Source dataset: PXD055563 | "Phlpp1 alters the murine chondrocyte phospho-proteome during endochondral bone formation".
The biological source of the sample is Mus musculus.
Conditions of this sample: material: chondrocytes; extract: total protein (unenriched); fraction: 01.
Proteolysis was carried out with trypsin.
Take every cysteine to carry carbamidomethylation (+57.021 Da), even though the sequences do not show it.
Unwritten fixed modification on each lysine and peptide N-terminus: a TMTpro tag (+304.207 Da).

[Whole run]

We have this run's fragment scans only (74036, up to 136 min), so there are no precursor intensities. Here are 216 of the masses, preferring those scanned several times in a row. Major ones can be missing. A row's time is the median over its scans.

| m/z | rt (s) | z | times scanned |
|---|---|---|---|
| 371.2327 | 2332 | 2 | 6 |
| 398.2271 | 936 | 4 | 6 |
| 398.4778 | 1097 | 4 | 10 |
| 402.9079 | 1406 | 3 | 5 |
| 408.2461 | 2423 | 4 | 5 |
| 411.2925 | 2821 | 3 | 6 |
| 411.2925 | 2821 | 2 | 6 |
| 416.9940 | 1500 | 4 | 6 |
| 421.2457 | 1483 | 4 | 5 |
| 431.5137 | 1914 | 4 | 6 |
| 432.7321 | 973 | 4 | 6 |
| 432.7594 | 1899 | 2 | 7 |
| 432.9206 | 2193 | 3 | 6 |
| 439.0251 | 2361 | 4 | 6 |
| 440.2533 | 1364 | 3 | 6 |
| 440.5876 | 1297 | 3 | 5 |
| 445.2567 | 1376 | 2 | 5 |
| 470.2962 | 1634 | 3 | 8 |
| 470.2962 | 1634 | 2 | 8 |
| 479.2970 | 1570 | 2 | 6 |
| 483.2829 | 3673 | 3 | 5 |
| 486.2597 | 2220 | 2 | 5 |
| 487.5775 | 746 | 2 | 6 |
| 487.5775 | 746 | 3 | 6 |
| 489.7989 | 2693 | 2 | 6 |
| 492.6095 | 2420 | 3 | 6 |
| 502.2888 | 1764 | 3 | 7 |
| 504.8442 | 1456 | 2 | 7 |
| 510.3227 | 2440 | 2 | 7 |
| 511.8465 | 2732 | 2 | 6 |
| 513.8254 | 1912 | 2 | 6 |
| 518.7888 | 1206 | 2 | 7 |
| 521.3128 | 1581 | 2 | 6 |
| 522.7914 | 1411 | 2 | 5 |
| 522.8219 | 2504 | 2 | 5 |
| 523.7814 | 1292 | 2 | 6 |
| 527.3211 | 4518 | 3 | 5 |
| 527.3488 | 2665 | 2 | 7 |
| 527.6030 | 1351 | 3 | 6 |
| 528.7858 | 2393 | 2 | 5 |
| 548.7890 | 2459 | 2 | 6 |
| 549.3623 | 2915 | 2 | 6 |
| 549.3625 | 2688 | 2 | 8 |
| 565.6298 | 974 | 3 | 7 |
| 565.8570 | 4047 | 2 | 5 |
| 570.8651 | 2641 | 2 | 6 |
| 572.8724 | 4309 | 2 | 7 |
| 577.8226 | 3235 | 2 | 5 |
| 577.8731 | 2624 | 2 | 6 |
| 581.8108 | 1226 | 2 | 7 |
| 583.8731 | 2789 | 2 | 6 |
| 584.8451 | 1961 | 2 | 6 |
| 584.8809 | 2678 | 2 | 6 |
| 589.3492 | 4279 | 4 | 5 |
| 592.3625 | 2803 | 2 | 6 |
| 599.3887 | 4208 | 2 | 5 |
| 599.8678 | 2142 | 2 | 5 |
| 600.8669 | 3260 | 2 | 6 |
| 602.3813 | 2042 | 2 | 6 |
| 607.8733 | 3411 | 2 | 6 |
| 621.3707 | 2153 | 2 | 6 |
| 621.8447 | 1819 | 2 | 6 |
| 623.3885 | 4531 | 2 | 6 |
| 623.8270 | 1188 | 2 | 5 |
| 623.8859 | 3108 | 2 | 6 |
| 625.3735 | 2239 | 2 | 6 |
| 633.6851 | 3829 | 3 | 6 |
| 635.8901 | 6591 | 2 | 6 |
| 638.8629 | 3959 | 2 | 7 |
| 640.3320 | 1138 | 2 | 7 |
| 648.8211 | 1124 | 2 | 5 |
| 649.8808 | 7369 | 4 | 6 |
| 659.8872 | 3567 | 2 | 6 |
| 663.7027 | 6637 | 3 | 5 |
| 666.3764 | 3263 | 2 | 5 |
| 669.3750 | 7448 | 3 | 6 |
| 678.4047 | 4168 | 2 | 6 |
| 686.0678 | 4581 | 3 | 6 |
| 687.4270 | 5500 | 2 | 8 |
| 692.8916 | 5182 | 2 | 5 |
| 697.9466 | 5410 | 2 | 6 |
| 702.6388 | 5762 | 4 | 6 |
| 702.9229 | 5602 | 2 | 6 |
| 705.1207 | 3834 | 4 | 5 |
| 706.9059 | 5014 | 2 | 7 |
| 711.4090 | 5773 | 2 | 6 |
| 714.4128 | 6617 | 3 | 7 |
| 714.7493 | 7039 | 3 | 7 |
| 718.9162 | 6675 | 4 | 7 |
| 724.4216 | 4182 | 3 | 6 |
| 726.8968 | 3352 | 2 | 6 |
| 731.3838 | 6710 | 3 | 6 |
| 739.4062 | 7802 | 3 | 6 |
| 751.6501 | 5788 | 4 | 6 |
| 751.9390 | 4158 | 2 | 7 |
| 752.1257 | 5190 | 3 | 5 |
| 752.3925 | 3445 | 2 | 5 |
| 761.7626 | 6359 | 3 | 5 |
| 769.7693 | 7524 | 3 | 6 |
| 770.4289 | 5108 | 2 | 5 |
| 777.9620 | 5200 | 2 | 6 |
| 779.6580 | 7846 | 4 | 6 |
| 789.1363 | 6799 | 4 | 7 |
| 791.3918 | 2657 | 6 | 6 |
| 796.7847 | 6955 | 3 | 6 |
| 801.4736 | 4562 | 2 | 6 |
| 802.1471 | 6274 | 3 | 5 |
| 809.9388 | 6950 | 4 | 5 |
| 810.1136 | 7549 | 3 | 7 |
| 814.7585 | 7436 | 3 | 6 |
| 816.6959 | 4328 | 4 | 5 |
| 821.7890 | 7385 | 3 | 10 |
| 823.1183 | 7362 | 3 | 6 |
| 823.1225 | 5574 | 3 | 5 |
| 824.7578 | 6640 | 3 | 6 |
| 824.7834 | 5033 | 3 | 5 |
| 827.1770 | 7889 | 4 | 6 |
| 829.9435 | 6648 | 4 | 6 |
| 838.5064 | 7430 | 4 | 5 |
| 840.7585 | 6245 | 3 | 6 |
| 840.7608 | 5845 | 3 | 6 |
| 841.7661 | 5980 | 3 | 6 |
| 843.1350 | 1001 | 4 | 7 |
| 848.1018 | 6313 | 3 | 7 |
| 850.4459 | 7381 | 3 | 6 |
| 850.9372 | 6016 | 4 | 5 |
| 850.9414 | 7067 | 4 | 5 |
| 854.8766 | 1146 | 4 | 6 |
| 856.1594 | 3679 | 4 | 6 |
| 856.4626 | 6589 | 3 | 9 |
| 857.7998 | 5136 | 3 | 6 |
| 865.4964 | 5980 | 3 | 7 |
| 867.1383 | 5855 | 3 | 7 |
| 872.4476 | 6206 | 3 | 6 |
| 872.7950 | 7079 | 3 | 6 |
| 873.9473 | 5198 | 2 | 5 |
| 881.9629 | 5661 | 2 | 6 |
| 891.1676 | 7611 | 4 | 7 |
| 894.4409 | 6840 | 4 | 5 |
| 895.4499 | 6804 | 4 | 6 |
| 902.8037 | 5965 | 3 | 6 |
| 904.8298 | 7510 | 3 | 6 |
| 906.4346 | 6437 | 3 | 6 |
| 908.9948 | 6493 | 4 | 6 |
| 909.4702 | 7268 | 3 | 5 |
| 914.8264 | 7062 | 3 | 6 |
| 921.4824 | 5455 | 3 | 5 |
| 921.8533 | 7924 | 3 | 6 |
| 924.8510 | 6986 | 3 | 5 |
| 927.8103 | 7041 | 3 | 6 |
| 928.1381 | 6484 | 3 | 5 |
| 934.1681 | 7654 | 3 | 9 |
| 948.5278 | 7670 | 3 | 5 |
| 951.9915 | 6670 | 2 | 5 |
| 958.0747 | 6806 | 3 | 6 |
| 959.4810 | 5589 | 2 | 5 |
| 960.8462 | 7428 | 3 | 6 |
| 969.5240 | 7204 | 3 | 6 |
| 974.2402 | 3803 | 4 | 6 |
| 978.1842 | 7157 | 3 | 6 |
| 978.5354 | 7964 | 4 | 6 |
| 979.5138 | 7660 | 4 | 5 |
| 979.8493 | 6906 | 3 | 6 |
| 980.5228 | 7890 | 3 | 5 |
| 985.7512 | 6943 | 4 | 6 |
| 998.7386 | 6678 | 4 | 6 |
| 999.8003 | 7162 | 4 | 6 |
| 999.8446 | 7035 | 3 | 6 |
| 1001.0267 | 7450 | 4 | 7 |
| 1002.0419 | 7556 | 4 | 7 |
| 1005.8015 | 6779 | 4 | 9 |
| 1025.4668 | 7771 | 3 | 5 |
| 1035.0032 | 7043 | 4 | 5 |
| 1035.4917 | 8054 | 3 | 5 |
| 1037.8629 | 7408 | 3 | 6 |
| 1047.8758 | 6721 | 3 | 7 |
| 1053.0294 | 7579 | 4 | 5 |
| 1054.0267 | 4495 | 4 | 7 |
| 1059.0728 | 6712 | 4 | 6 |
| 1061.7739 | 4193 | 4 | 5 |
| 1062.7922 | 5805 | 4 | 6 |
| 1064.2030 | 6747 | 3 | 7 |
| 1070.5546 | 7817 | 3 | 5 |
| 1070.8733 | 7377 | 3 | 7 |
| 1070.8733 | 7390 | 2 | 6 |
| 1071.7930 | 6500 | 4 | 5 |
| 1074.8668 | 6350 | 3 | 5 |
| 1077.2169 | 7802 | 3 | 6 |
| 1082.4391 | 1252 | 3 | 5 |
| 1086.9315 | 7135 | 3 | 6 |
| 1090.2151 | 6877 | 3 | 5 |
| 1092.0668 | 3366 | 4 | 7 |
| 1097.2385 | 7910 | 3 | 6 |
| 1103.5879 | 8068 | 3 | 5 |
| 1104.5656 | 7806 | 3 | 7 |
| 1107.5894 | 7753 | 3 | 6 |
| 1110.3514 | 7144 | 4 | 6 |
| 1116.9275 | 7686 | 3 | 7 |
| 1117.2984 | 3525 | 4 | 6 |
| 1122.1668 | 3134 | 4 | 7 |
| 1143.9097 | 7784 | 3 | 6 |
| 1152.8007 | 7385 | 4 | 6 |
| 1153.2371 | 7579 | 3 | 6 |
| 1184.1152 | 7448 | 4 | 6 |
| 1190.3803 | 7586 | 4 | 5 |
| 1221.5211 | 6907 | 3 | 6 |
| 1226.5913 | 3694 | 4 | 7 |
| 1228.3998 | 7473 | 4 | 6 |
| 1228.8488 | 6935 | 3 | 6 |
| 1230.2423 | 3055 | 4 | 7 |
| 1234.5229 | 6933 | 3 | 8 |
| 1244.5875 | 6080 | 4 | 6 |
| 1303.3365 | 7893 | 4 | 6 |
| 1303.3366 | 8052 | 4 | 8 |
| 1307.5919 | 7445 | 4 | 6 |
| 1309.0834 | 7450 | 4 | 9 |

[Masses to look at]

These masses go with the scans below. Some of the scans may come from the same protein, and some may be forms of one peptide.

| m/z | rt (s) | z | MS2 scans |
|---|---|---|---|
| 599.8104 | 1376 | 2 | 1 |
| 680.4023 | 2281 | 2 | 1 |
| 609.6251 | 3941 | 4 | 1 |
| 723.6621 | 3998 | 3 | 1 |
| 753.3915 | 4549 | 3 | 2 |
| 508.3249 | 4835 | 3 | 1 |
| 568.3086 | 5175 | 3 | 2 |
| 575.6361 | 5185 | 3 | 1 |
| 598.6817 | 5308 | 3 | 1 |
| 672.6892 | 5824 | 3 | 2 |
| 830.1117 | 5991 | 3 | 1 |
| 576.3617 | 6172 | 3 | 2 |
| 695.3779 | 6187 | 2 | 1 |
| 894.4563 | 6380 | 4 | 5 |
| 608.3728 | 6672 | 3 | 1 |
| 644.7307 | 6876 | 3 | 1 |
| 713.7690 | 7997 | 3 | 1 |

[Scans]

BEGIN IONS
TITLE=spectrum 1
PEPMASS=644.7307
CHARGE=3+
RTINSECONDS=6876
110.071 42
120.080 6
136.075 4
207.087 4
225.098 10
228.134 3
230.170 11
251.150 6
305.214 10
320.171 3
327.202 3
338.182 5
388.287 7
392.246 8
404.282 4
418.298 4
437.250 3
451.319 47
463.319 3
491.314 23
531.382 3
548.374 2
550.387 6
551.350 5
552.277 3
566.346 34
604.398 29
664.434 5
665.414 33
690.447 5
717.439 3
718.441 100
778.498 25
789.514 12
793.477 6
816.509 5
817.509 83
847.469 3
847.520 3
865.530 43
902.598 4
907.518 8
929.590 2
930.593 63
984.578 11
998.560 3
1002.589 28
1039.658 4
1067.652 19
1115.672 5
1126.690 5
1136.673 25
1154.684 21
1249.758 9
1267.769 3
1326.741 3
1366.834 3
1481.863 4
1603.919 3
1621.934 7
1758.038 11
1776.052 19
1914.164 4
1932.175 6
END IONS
Candidates, best first:
- SVLNVLHSLVDK (almost certain, 99%)
Assignments: immonium H 110.071; internal HS-H2O 207.087; internal HS 225.098; internal LN 228.134; internal LH 251.150; tag ion 305.214; internal LHS-H2O 320.171; internal VLN 327.202; internal LHS 338.182; b1 392.246; internal VLHS 437.250; y1 451.319; a2 463.319; b2 491.314; y2 566.346; b3 604.398; y3 665.414; a4 690.447; b4 718.441; y4 778.498; a5 789.514; b5 817.509; y5-H2O 847.520; y5 865.530; a6 902.598; b6 930.593; y6-H2O 984.578; y6 1002.589; a7 1039.658; b7 1067.652; y7 1115.672; a8 1126.690; b8-H2O 1136.673; b8 1154.684; b9-H2O 1249.758; b9 1267.769; b10 1366.834; b11 1481.863; prec 1932.175

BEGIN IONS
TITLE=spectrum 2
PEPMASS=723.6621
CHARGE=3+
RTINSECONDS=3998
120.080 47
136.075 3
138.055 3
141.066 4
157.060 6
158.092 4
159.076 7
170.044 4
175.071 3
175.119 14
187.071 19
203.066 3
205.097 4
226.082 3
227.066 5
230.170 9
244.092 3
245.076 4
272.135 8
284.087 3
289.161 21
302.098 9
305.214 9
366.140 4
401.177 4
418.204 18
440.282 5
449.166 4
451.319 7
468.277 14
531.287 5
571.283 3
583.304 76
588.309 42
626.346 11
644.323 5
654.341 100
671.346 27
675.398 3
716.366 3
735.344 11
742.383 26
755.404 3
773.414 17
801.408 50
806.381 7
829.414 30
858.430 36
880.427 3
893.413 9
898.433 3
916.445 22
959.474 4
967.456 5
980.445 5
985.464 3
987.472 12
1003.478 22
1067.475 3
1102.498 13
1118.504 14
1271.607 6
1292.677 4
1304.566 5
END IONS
Candidates, best first:
- YDAFGEDSSSAM[+15.9949]GIENR (almost certain, 99%)
Assignments: immonium F 120.080; immonium Y 136.075; internal SA-H2O 141.066; internal SS-H2O 157.060; y1-NH3 158.092; internal SA 159.076; internal SS 175.071; y1 175.119; internal DA 187.071; internal DS 203.066; internal FG 205.097; internal EN-H2O 226.082; internal ED-H2O 227.066; internal EN 244.092; internal ED 245.076; y2-NH3 272.135; internal GED-H2O 284.087; y2 289.161; internal GED 302.098; tag ion 305.214; y3-NH3 401.177; y3 418.204; a1 440.282; internal FGED 449.166; b1 468.277; y4 531.287; y5-NH3 571.283; b2 583.304; y5 588.309; a3 626.346; b3 654.341; y6-CH4SO 671.346; y6 735.344; y7-CH4SO 742.383; a4 773.414; b4 801.408; y7 806.381; y8-CH4SO 829.414; b5 858.430; y8 893.413; y9-CH4SO 916.445; a6 959.474; y9 980.445; b6 987.472; y10-CH4SO 1003.478; y10 1067.475; b7 1102.498; y11-CH4SO 1118.504; y13-CH4SO 1304.566

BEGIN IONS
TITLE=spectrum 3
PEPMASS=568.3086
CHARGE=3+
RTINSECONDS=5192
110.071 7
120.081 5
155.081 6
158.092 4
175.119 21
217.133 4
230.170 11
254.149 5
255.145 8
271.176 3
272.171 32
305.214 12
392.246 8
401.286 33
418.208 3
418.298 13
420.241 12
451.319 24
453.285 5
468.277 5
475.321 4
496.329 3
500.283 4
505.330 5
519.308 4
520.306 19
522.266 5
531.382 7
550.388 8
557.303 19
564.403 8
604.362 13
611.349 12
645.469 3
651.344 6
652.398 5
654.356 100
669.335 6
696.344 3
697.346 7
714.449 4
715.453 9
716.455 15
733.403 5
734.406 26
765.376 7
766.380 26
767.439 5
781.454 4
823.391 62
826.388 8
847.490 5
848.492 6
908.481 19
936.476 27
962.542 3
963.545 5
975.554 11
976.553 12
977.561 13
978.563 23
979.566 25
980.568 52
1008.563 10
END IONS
Candidates, best first:
- SQMDGLIPGVEPR (almost certain, 99%)
Assignments: internal PG 155.081; y1-NH3 158.092; y1 175.119; internal PGV 254.149; y2-NH3 255.145; y2 272.171; tag ion 305.214; b1 392.246; y4 500.283; b2 520.306; y5 557.303; b3 651.344; y6 654.356; y7 767.439; b5 823.391; a6 908.481; b6 936.476

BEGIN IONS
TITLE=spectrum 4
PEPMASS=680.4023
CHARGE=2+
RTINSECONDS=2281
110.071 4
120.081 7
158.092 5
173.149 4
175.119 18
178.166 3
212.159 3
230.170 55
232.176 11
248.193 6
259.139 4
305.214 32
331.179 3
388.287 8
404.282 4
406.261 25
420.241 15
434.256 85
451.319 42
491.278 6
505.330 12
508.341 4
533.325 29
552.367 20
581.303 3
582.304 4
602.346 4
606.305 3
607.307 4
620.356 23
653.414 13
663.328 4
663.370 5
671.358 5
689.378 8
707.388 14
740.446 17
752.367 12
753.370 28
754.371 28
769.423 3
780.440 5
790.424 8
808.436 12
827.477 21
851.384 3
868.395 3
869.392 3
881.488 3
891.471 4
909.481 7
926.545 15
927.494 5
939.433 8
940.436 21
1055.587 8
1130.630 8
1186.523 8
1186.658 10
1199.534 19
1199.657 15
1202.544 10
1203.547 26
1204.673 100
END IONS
Candidates, best first:
- EVSSTTK (almost certain, 99%)
Assignments: tag ion 305.214; a1 406.261; b1 434.256; y1 451.319; a2 505.330; b2 533.325; y2 552.367; b3-H2O 602.346; b3 620.356; y3 653.414; b4-H2O 689.378; b4 707.388; y4 740.446; a5 780.440; b5-H2O 790.424; b5 808.436; y5 827.477; a6 881.488; b6-H2O 891.471; b6 909.481; y6 926.545

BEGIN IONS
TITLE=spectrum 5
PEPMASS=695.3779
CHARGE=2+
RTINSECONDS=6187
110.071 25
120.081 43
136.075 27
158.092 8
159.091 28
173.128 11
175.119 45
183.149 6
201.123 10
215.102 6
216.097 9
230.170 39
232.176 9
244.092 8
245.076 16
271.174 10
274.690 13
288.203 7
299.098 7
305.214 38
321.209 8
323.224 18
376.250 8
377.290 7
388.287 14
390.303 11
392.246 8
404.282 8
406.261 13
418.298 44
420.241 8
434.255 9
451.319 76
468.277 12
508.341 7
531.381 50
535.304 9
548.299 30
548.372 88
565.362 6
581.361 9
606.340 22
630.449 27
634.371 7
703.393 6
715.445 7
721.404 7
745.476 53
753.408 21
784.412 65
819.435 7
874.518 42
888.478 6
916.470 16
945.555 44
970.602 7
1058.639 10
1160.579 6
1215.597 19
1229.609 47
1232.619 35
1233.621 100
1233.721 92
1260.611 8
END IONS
Candidates, best first:
- SVDFYWLR (almost certain, 99%)
Assignments: immonium F 120.081; immonium Y 136.075; y1-NH3 158.092; immonium W 159.091; y1 175.119; y2-NH3 271.174; y2 288.203; tag ion 305.214; b1 392.246; b3 606.340; b4 753.408; y5 784.412; a5 888.478; b5 916.470

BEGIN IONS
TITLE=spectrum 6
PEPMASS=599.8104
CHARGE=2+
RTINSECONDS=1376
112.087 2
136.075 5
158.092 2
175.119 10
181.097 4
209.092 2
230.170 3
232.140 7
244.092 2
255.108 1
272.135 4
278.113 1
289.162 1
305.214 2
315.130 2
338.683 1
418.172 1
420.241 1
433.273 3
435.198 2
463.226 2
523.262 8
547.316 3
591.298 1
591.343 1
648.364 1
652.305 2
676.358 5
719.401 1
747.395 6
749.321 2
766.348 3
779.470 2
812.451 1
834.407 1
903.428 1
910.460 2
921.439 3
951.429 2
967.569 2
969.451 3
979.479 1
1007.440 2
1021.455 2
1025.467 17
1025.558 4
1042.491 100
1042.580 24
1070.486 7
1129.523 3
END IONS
Candidates, best first:
- QNEAYNR (almost certain, 99%)
Assignments: immonium R-NH3 112.087; immonium Y 136.075; y1-NH3 158.092; y1 175.119; y2-NH3 272.135; y2 289.162; tag ion 305.214; internal NEA 315.130; b1 433.273; y3-NH3 435.198; y4 523.262; b2 547.316; prec-NH3^2+ 591.298; a3 648.364; y5 652.305; b3 676.358; a4 719.401; b4 747.395; y6-NH3 749.321; y6 766.348; b5 910.460

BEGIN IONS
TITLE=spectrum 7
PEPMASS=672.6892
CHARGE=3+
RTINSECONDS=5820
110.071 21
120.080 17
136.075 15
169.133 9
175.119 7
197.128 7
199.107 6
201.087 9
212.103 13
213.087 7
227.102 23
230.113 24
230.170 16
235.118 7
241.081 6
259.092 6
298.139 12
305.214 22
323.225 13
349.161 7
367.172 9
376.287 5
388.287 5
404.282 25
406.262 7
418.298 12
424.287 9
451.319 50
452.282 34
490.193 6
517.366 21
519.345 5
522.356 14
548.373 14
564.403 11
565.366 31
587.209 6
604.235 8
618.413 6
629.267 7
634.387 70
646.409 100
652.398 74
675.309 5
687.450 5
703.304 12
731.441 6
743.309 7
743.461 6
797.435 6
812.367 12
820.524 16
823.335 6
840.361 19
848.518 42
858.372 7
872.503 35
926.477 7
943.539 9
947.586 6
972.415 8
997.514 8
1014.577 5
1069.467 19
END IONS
Candidates, best first:
- FLSPVVPNYDNVHPN (almost certain, 99%)
Assignments: immonium H 110.071; immonium F 120.080; immonium Y 136.075; internal PV-CO 169.133; internal PV 197.128; y2-H2O 212.103; y2-NH3 213.087; y2 230.113; internal HP 235.118; tag ion 305.214; y3-H2O 349.161; y3 367.172; a1 424.287; b1 452.282; internal PNYD 490.193; b2 565.366; internal PNYDN 604.235; b3-H2O 634.387; b3 652.398; internal PNYDNV 703.304; b4-H2O 731.441; a5 820.524; y7-H2O 840.361; b5 848.518; y7 858.372; b6 947.586; y8 972.415; y9 1069.467

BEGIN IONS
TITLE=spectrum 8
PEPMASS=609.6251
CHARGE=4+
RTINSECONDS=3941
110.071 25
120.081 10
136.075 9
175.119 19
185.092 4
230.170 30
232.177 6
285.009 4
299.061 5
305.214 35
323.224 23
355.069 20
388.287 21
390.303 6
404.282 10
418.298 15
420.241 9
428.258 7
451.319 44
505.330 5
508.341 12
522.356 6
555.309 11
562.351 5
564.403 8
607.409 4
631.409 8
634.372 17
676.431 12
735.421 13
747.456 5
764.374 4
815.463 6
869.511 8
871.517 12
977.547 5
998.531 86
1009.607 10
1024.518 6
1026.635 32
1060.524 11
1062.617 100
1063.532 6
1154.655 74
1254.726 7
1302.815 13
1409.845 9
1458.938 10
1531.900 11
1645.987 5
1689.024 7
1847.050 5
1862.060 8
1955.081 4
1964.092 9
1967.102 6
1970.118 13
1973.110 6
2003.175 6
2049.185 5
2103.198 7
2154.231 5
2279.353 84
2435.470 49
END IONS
Candidates, best first:
- LSEITEKPPRPQK (almost certain, 99%)
Assignments: tag ion 305.214; a1 390.303; b1 418.298; y1 451.319; b2 505.330; y2-NH3 562.351; b3 634.372; y3 676.431; b4 747.456; b10-H2O^2+ 871.517; b6 977.547; y6 1026.635; b7 1409.845; y7 1458.938; y9 1689.024; prec 2435.470

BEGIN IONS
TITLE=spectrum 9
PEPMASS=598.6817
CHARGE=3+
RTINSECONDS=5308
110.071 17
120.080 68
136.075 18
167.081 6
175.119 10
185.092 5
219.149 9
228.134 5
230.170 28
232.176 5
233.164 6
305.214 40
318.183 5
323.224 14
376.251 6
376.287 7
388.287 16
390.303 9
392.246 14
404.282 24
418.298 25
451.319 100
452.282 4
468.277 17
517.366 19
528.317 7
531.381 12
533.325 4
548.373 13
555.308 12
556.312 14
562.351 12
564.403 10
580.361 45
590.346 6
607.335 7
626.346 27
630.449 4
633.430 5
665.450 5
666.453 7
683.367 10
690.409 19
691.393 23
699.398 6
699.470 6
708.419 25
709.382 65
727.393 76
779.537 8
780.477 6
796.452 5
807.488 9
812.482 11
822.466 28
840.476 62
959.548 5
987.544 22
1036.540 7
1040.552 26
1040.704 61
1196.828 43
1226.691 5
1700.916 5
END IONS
Candidates, best first:
- YSATLFVQEK (almost certain, 99%)
Assignments: immonium F 120.080; immonium Y 136.075; internal VQ 228.134; tag ion 305.214; y1 451.319; b1 468.277; b2 555.308; y2-H2O 562.351; y2 580.361; b3 626.346; y3-H2O 690.409; y3-NH3 691.393; a4 699.398; y3 708.419; b4-H2O 709.382; b4 727.393; y4 807.488; a5 812.482; b5-H2O 822.466; b5 840.476; a6 959.548; b6 987.544

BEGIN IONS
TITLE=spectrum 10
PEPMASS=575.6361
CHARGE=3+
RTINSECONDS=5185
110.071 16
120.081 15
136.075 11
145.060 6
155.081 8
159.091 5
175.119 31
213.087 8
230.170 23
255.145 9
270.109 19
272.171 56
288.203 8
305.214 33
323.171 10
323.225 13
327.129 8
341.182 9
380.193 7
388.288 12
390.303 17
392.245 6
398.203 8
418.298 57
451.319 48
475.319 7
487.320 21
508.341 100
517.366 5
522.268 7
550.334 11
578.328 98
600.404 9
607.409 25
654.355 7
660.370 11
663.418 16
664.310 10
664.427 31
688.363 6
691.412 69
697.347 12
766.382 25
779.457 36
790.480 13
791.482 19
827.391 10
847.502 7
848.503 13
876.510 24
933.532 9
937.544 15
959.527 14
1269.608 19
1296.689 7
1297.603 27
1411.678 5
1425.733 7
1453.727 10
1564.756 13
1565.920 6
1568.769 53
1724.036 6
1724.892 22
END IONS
Candidates, best first:
- SQMDGLIPGVEPR with a sodium ion in place of a proton (+21.982 Da) (unlocalised) (about even, 40%)
Assignments: y1 175.119; y2-NH3 255.145; y2 272.171; tag ion 305.214; b1 392.245; y4 522.268; y9 959.527; a11 1425.733; b11 1453.727; prec 1724.892

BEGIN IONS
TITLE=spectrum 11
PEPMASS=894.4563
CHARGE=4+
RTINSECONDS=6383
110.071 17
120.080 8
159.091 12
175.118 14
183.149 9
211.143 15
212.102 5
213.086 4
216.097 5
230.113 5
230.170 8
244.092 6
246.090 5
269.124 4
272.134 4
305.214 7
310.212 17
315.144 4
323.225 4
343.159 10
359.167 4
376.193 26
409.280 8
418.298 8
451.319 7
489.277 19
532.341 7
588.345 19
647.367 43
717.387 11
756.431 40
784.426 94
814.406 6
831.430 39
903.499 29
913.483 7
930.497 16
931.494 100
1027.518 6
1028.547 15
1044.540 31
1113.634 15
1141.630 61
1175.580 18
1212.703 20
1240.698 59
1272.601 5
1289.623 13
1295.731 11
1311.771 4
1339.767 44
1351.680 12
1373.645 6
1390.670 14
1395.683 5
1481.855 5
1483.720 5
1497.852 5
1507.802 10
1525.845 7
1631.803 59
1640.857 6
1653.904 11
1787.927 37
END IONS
Candidates, best first:
- LNDHFPLVVWQTGSGTQTNMNVNEVISNR (almost certain, 99%)
Assignments: immonium H 110.071; immonium F 120.080; immonium W 159.091; y1 175.118; internal PL-CO 183.149; internal PL 211.143; internal QT-H2O 212.102; internal TN 216.097; internal QT 230.113; internal NE 244.092; internal NM 246.090; y2-NH3 272.134; tag ion 305.214; internal PLV 310.212; internal WQ 315.144; internal VNE 343.159; y3-NH3 359.167; y3 376.193; internal PLVV 409.280; b1 418.298; y4 489.277; b2 532.341; y5 588.345; b3 647.367; y6 717.387; a4 756.431; b4 784.426; y7-NH3 814.406; y7 831.430; a5 903.499; b5-H2O 913.483; y8 930.497; b5 931.494; y9-NH3 1027.518; b6 1028.547; y9 1044.540; a7 1113.634; b7 1141.630; y10 1175.580; a8 1212.703; b8 1240.698; y11-NH3 1272.601; y11 1289.623; a9 1311.771; b9 1339.767; y12-NH3 1373.645; y12 1390.670; a10 1497.852; b10 1525.845; b11 1653.904

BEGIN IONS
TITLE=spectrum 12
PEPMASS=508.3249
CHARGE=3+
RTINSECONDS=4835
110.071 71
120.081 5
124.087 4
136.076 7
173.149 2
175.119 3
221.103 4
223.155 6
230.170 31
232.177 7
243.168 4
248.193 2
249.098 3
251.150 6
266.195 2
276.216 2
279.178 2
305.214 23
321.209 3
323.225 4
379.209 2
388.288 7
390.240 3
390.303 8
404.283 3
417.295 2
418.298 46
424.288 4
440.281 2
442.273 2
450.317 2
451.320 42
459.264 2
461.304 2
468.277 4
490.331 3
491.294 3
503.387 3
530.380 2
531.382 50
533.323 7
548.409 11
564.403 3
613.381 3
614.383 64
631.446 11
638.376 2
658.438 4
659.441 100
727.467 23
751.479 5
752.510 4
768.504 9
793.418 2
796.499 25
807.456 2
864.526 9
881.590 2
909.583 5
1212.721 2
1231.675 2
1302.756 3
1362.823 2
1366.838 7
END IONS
Candidates, best first:
- LLQHLYK (almost certain, 99%)
Assignments: immonium H 110.071; immonium Y 136.076; internal HL-CO 223.155; internal HL 251.150; tag ion 305.214; internal LQH 379.209; b4-NH3^2+ 390.240; a1 390.303; b1 418.298; y1 451.320; a2 503.387; b2 531.382; y2 614.383; a3 631.446; b3 659.441; y3 727.467; a4 768.504; b4 796.499; y4 864.526; a5 881.590; b5 909.583

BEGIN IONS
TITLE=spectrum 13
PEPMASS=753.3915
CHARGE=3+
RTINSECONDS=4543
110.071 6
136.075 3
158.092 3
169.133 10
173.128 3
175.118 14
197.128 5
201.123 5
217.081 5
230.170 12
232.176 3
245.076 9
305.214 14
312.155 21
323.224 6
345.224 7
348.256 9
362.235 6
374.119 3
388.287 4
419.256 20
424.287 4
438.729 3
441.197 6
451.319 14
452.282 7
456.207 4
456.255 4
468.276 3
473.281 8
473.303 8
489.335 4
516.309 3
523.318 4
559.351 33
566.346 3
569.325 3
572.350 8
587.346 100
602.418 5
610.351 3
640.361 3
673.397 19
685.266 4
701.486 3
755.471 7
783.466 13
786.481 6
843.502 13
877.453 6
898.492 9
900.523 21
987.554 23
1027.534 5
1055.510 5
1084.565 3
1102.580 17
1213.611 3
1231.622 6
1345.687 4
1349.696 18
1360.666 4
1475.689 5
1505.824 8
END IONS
Candidates, best first:
- GGPAPVDEEDSGGLTVQGLR (almost certain, 99%)
Assignments: y1-NH3 158.092; internal PV-CO 169.133; internal TV-CO 173.128; y1 175.118; internal PV 197.128; internal TV 201.123; internal DE-CO 217.081; internal DE 245.076; tag ion 305.214; internal PVD 312.155; y3 345.224; b1 362.235; internal DEE 374.119; b2 419.256; internal PVDE 441.197; y4-NH3 456.255; y4 473.281; b3 516.309; a4 559.351; y5 572.350; b4 587.346; y6 673.397; internal PVDEED 685.266; a6 755.471; b6 783.466; y7 786.481; y8 843.502; b7 898.492; y9 900.523; y10 987.554; b8 1027.534; y11-H2O 1084.565; y11 1102.580; y12-H2O 1213.611; y12 1231.622; y13 1360.666; y14 1475.689

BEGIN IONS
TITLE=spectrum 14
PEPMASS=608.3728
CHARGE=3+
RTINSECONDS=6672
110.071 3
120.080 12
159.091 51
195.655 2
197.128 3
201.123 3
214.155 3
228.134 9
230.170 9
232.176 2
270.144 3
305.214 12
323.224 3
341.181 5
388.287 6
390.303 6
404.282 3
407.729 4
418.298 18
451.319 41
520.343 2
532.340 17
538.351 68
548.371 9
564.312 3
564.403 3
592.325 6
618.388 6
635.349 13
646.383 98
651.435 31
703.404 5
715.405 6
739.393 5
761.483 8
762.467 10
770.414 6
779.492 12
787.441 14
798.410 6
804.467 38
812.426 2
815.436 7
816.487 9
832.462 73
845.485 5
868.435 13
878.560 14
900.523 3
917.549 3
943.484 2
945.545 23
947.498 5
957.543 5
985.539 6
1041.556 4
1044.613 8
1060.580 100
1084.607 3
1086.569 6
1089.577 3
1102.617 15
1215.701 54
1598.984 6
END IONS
Candidates, best first:
- INNWIVQLSK (almost certain, 99%)
Assignments: immonium W 159.091; internal LS 201.123; internal VQ 228.134; tag ion 305.214; a1 390.303; b1 418.298; y1 451.319; y2-H2O 520.343; b2 532.340; y2 538.351; a3 618.388; b3 646.383; y3 651.435; y9^2+ 703.404; y4-H2O 761.483; y4-NH3 762.467; y4 779.492; a4 804.467; b4-NH3 815.436; b4 832.462; y5 878.560; a5 917.549; b5 945.545; b6 1044.613

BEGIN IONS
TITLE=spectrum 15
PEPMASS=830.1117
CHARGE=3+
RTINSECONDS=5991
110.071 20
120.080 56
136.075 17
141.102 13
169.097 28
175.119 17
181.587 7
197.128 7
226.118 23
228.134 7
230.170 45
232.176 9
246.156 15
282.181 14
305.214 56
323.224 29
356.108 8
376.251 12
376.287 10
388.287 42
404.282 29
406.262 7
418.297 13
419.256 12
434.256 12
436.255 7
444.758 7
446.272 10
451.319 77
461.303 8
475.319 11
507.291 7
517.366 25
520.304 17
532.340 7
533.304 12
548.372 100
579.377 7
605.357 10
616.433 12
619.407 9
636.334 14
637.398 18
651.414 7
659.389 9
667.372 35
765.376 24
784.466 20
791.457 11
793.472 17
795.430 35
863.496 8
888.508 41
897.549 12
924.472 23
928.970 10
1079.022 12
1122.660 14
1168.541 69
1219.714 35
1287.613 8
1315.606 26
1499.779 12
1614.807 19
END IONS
Candidates, best first:
- NTFQEEDFPALVSSAPK (almost certain, 99%)
Assignments: immonium F 120.080; internal PAL 282.181; tag ion 305.214; b1 419.256; y1 451.319; b2 520.304; y2 548.372; y3 619.407; b3 667.372; y5 793.472; b4 795.430; b5 924.472; b7 1168.541; a8 1287.613; b8 1315.606

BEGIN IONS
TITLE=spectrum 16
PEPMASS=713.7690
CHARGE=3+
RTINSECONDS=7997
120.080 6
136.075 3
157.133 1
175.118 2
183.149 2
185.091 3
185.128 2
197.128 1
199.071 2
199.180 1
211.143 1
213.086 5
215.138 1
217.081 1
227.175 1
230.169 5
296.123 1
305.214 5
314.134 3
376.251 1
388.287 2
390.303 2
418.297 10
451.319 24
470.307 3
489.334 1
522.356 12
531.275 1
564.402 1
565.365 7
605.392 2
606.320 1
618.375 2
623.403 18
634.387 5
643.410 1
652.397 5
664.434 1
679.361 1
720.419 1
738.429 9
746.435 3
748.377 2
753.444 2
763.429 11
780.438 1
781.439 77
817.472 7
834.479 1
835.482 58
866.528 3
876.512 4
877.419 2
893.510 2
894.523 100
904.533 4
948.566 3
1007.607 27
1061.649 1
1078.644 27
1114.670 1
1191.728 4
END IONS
Candidates, best first:
- IFSELLALLPDTAK (almost certain, 99%)
Assignments: immonium F 120.080; internal LA-CO 157.133; internal LP-CO 183.149; internal PD-CO 185.091; internal LA 185.128; internal SE-H2O 199.071; internal LL-CO 199.180; internal LP 211.143; internal PD 213.086; internal SE 217.081; internal LL 227.175; internal PDT-H2O 296.123; tag ion 305.214; internal PDT 314.134; a1 390.303; b1 418.297; y1 451.319; y2 522.356; b2 565.365; y3-H2O 605.392; y3 623.403; b3-H2O 634.387; b3 652.397; y4-H2O 720.419; y4 738.429; a4 753.444; b4-H2O 763.429; b4 781.439; y5-H2O 817.472; y5 835.482; a5 866.528; b5-H2O 876.512; b5 894.523; y6 948.566; b6 1007.607; y7 1061.649; b7 1078.644; y8-H2O 1114.670; b8 1191.728

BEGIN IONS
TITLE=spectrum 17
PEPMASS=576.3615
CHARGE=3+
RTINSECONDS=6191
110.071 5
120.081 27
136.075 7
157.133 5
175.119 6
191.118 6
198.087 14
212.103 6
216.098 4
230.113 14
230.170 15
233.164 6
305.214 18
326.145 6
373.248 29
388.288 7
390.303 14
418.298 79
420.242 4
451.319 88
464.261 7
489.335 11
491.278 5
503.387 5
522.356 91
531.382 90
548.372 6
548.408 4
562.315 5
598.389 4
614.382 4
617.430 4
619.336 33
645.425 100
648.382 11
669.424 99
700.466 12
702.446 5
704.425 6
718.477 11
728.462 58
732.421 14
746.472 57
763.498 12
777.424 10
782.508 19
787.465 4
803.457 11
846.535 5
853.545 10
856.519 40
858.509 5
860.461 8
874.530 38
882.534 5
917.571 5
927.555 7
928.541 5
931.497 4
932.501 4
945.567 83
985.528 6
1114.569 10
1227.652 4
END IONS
Candidates, best first:
- LINTQAIFAK (almost certain, 99%)
Assignments: immonium F 120.081; internal NT-H2O 198.087; internal TQ-H2O 212.103; internal NT 216.098; internal TQ 230.113; tag ion 305.214; a1 390.303; b1 418.298; y1 451.319; a2 503.387; y2 522.356; b2 531.382; a3 617.430; b3 645.425; y3 669.424; a4 718.477; b4-H2O 728.462; b4 746.472; y4 782.508; a5 846.535; y5 853.545; b5-H2O 856.519; b5 874.530; a6 917.571; b6-H2O 927.555; b6-NH3 928.541; b6 945.567
Further peaks fit a co-eluting peptide: DAAGIAM[+15.9949]EAIAFAR (3+, m/z 576.31): y1 175.119; y4 464.261; b2 491.278; b3 562.315; b4 619.336; y6 648.382; b5 732.421; y7 777.424; b6 803.457

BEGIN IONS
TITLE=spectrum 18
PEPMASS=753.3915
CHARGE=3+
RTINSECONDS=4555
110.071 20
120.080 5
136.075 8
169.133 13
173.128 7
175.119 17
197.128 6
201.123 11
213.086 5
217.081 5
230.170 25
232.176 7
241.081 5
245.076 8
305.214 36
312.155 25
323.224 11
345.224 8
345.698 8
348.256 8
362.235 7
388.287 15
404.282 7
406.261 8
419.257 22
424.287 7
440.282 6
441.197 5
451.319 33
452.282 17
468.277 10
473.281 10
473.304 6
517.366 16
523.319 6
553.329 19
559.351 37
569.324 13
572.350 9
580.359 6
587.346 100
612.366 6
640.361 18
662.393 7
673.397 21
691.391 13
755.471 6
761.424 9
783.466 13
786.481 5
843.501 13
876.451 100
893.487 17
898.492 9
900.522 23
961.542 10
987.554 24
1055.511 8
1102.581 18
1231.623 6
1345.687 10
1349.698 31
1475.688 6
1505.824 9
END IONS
Same precursor as scan 13 and at about the same time. The peaks in common include that scan's y6, y7, y8, y9, y10, y11, y12 and y14.
Candidates, best first:
- GGPAPVDEEDSGGLTVQGLR (almost certain, 99%)
Assignments: y1 175.119; tag ion 305.214; internal PVD 312.155; y3 345.224; b1 362.235; b2 419.257; internal PVDE 441.197; y4 473.281; a4 559.351; y5 572.350; b4 587.346; y6 673.397; a6 755.471; b6 783.466; y7 786.481; y8 843.501; b7 898.492; y9 900.522; y10 987.554; y11 1102.581; y12 1231.623; y14 1475.688

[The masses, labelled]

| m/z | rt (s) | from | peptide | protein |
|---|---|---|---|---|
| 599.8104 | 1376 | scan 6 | QNEAYNR | Ripk1 |
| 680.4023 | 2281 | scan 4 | EVSSTTK | Ripk1 |
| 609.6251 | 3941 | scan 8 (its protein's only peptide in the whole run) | LSEITEKPPRPQK | Sirt1 (rests on one peptide) |
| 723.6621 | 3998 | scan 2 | YDAFGEDSSSAM[+15.9949]GIENR | Nop58 |
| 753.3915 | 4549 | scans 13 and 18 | GGPAPVDEEDSGGLTVQGLR | Znf598 |
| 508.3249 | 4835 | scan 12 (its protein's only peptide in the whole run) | LLQHLYK | Hspa13 (rests on one peptide) |
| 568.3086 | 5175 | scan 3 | SQMDGLIPGVEPR | Nop58 |
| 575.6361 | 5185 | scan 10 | SQMDGLIPGVEPR plus a sodium ion in place of a proton (+21.982 Da), site not determined (only a guess) | Nop58, if the peptide is right |
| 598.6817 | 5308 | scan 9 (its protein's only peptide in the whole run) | YSATLFVQEK | Rbsn (rests on one peptide) |
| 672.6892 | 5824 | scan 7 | FLSPVVPNYDNVHPN | Eif3l |
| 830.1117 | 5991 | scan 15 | NTFQEEDFPALVSSAPK | Znf598 |
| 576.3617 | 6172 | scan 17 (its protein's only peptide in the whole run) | LINTQAIFAK | Dhps (rests on one peptide) |
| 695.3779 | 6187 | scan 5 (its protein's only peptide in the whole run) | SVDFYWLR | Mrps30 (rests on one peptide) |
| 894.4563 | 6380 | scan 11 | LNDHFPLVVWQTGSGTQTNMNVNEVISNR | Fh |
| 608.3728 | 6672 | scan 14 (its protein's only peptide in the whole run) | INNWIVQLSK | Usf1 (or a close relative) (rests on one peptide) |
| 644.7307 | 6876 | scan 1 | SVLNVLHSLVDK | Eif3l |
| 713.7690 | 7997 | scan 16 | IFSELLALLPDTAK | Znf598 |

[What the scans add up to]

- Scans 1 and 7: 2 peptides of Eukaryotic translation initiation factor 3 subunit L (Eif3l, Q8QZY1). These scans cover residues 226-237 and 420-434 of its 564 residues.
- Scans 2 and 3: 2 peptides of Nucleolar protein 58 (Nop58, Q6DFW4). These scans cover residues 121-133 and 372-388 of its 536 residues. Scan 10 may belong here too.
- Scans 4 and 6: 2 peptides of Receptor-interacting serine/threonine-protein kinase 1 (Ripk1, Q60855). These scans cover residues 178-184 and 400-406 of its 656 residues.
- Scans 13, 15, 16 and 18: 3 peptides of E3 ubiquitin-protein ligase ZNF598 (Znf598, Q80YR4). These scans cover residues 474-490, 540-559 and 814-827 of its 908 residues.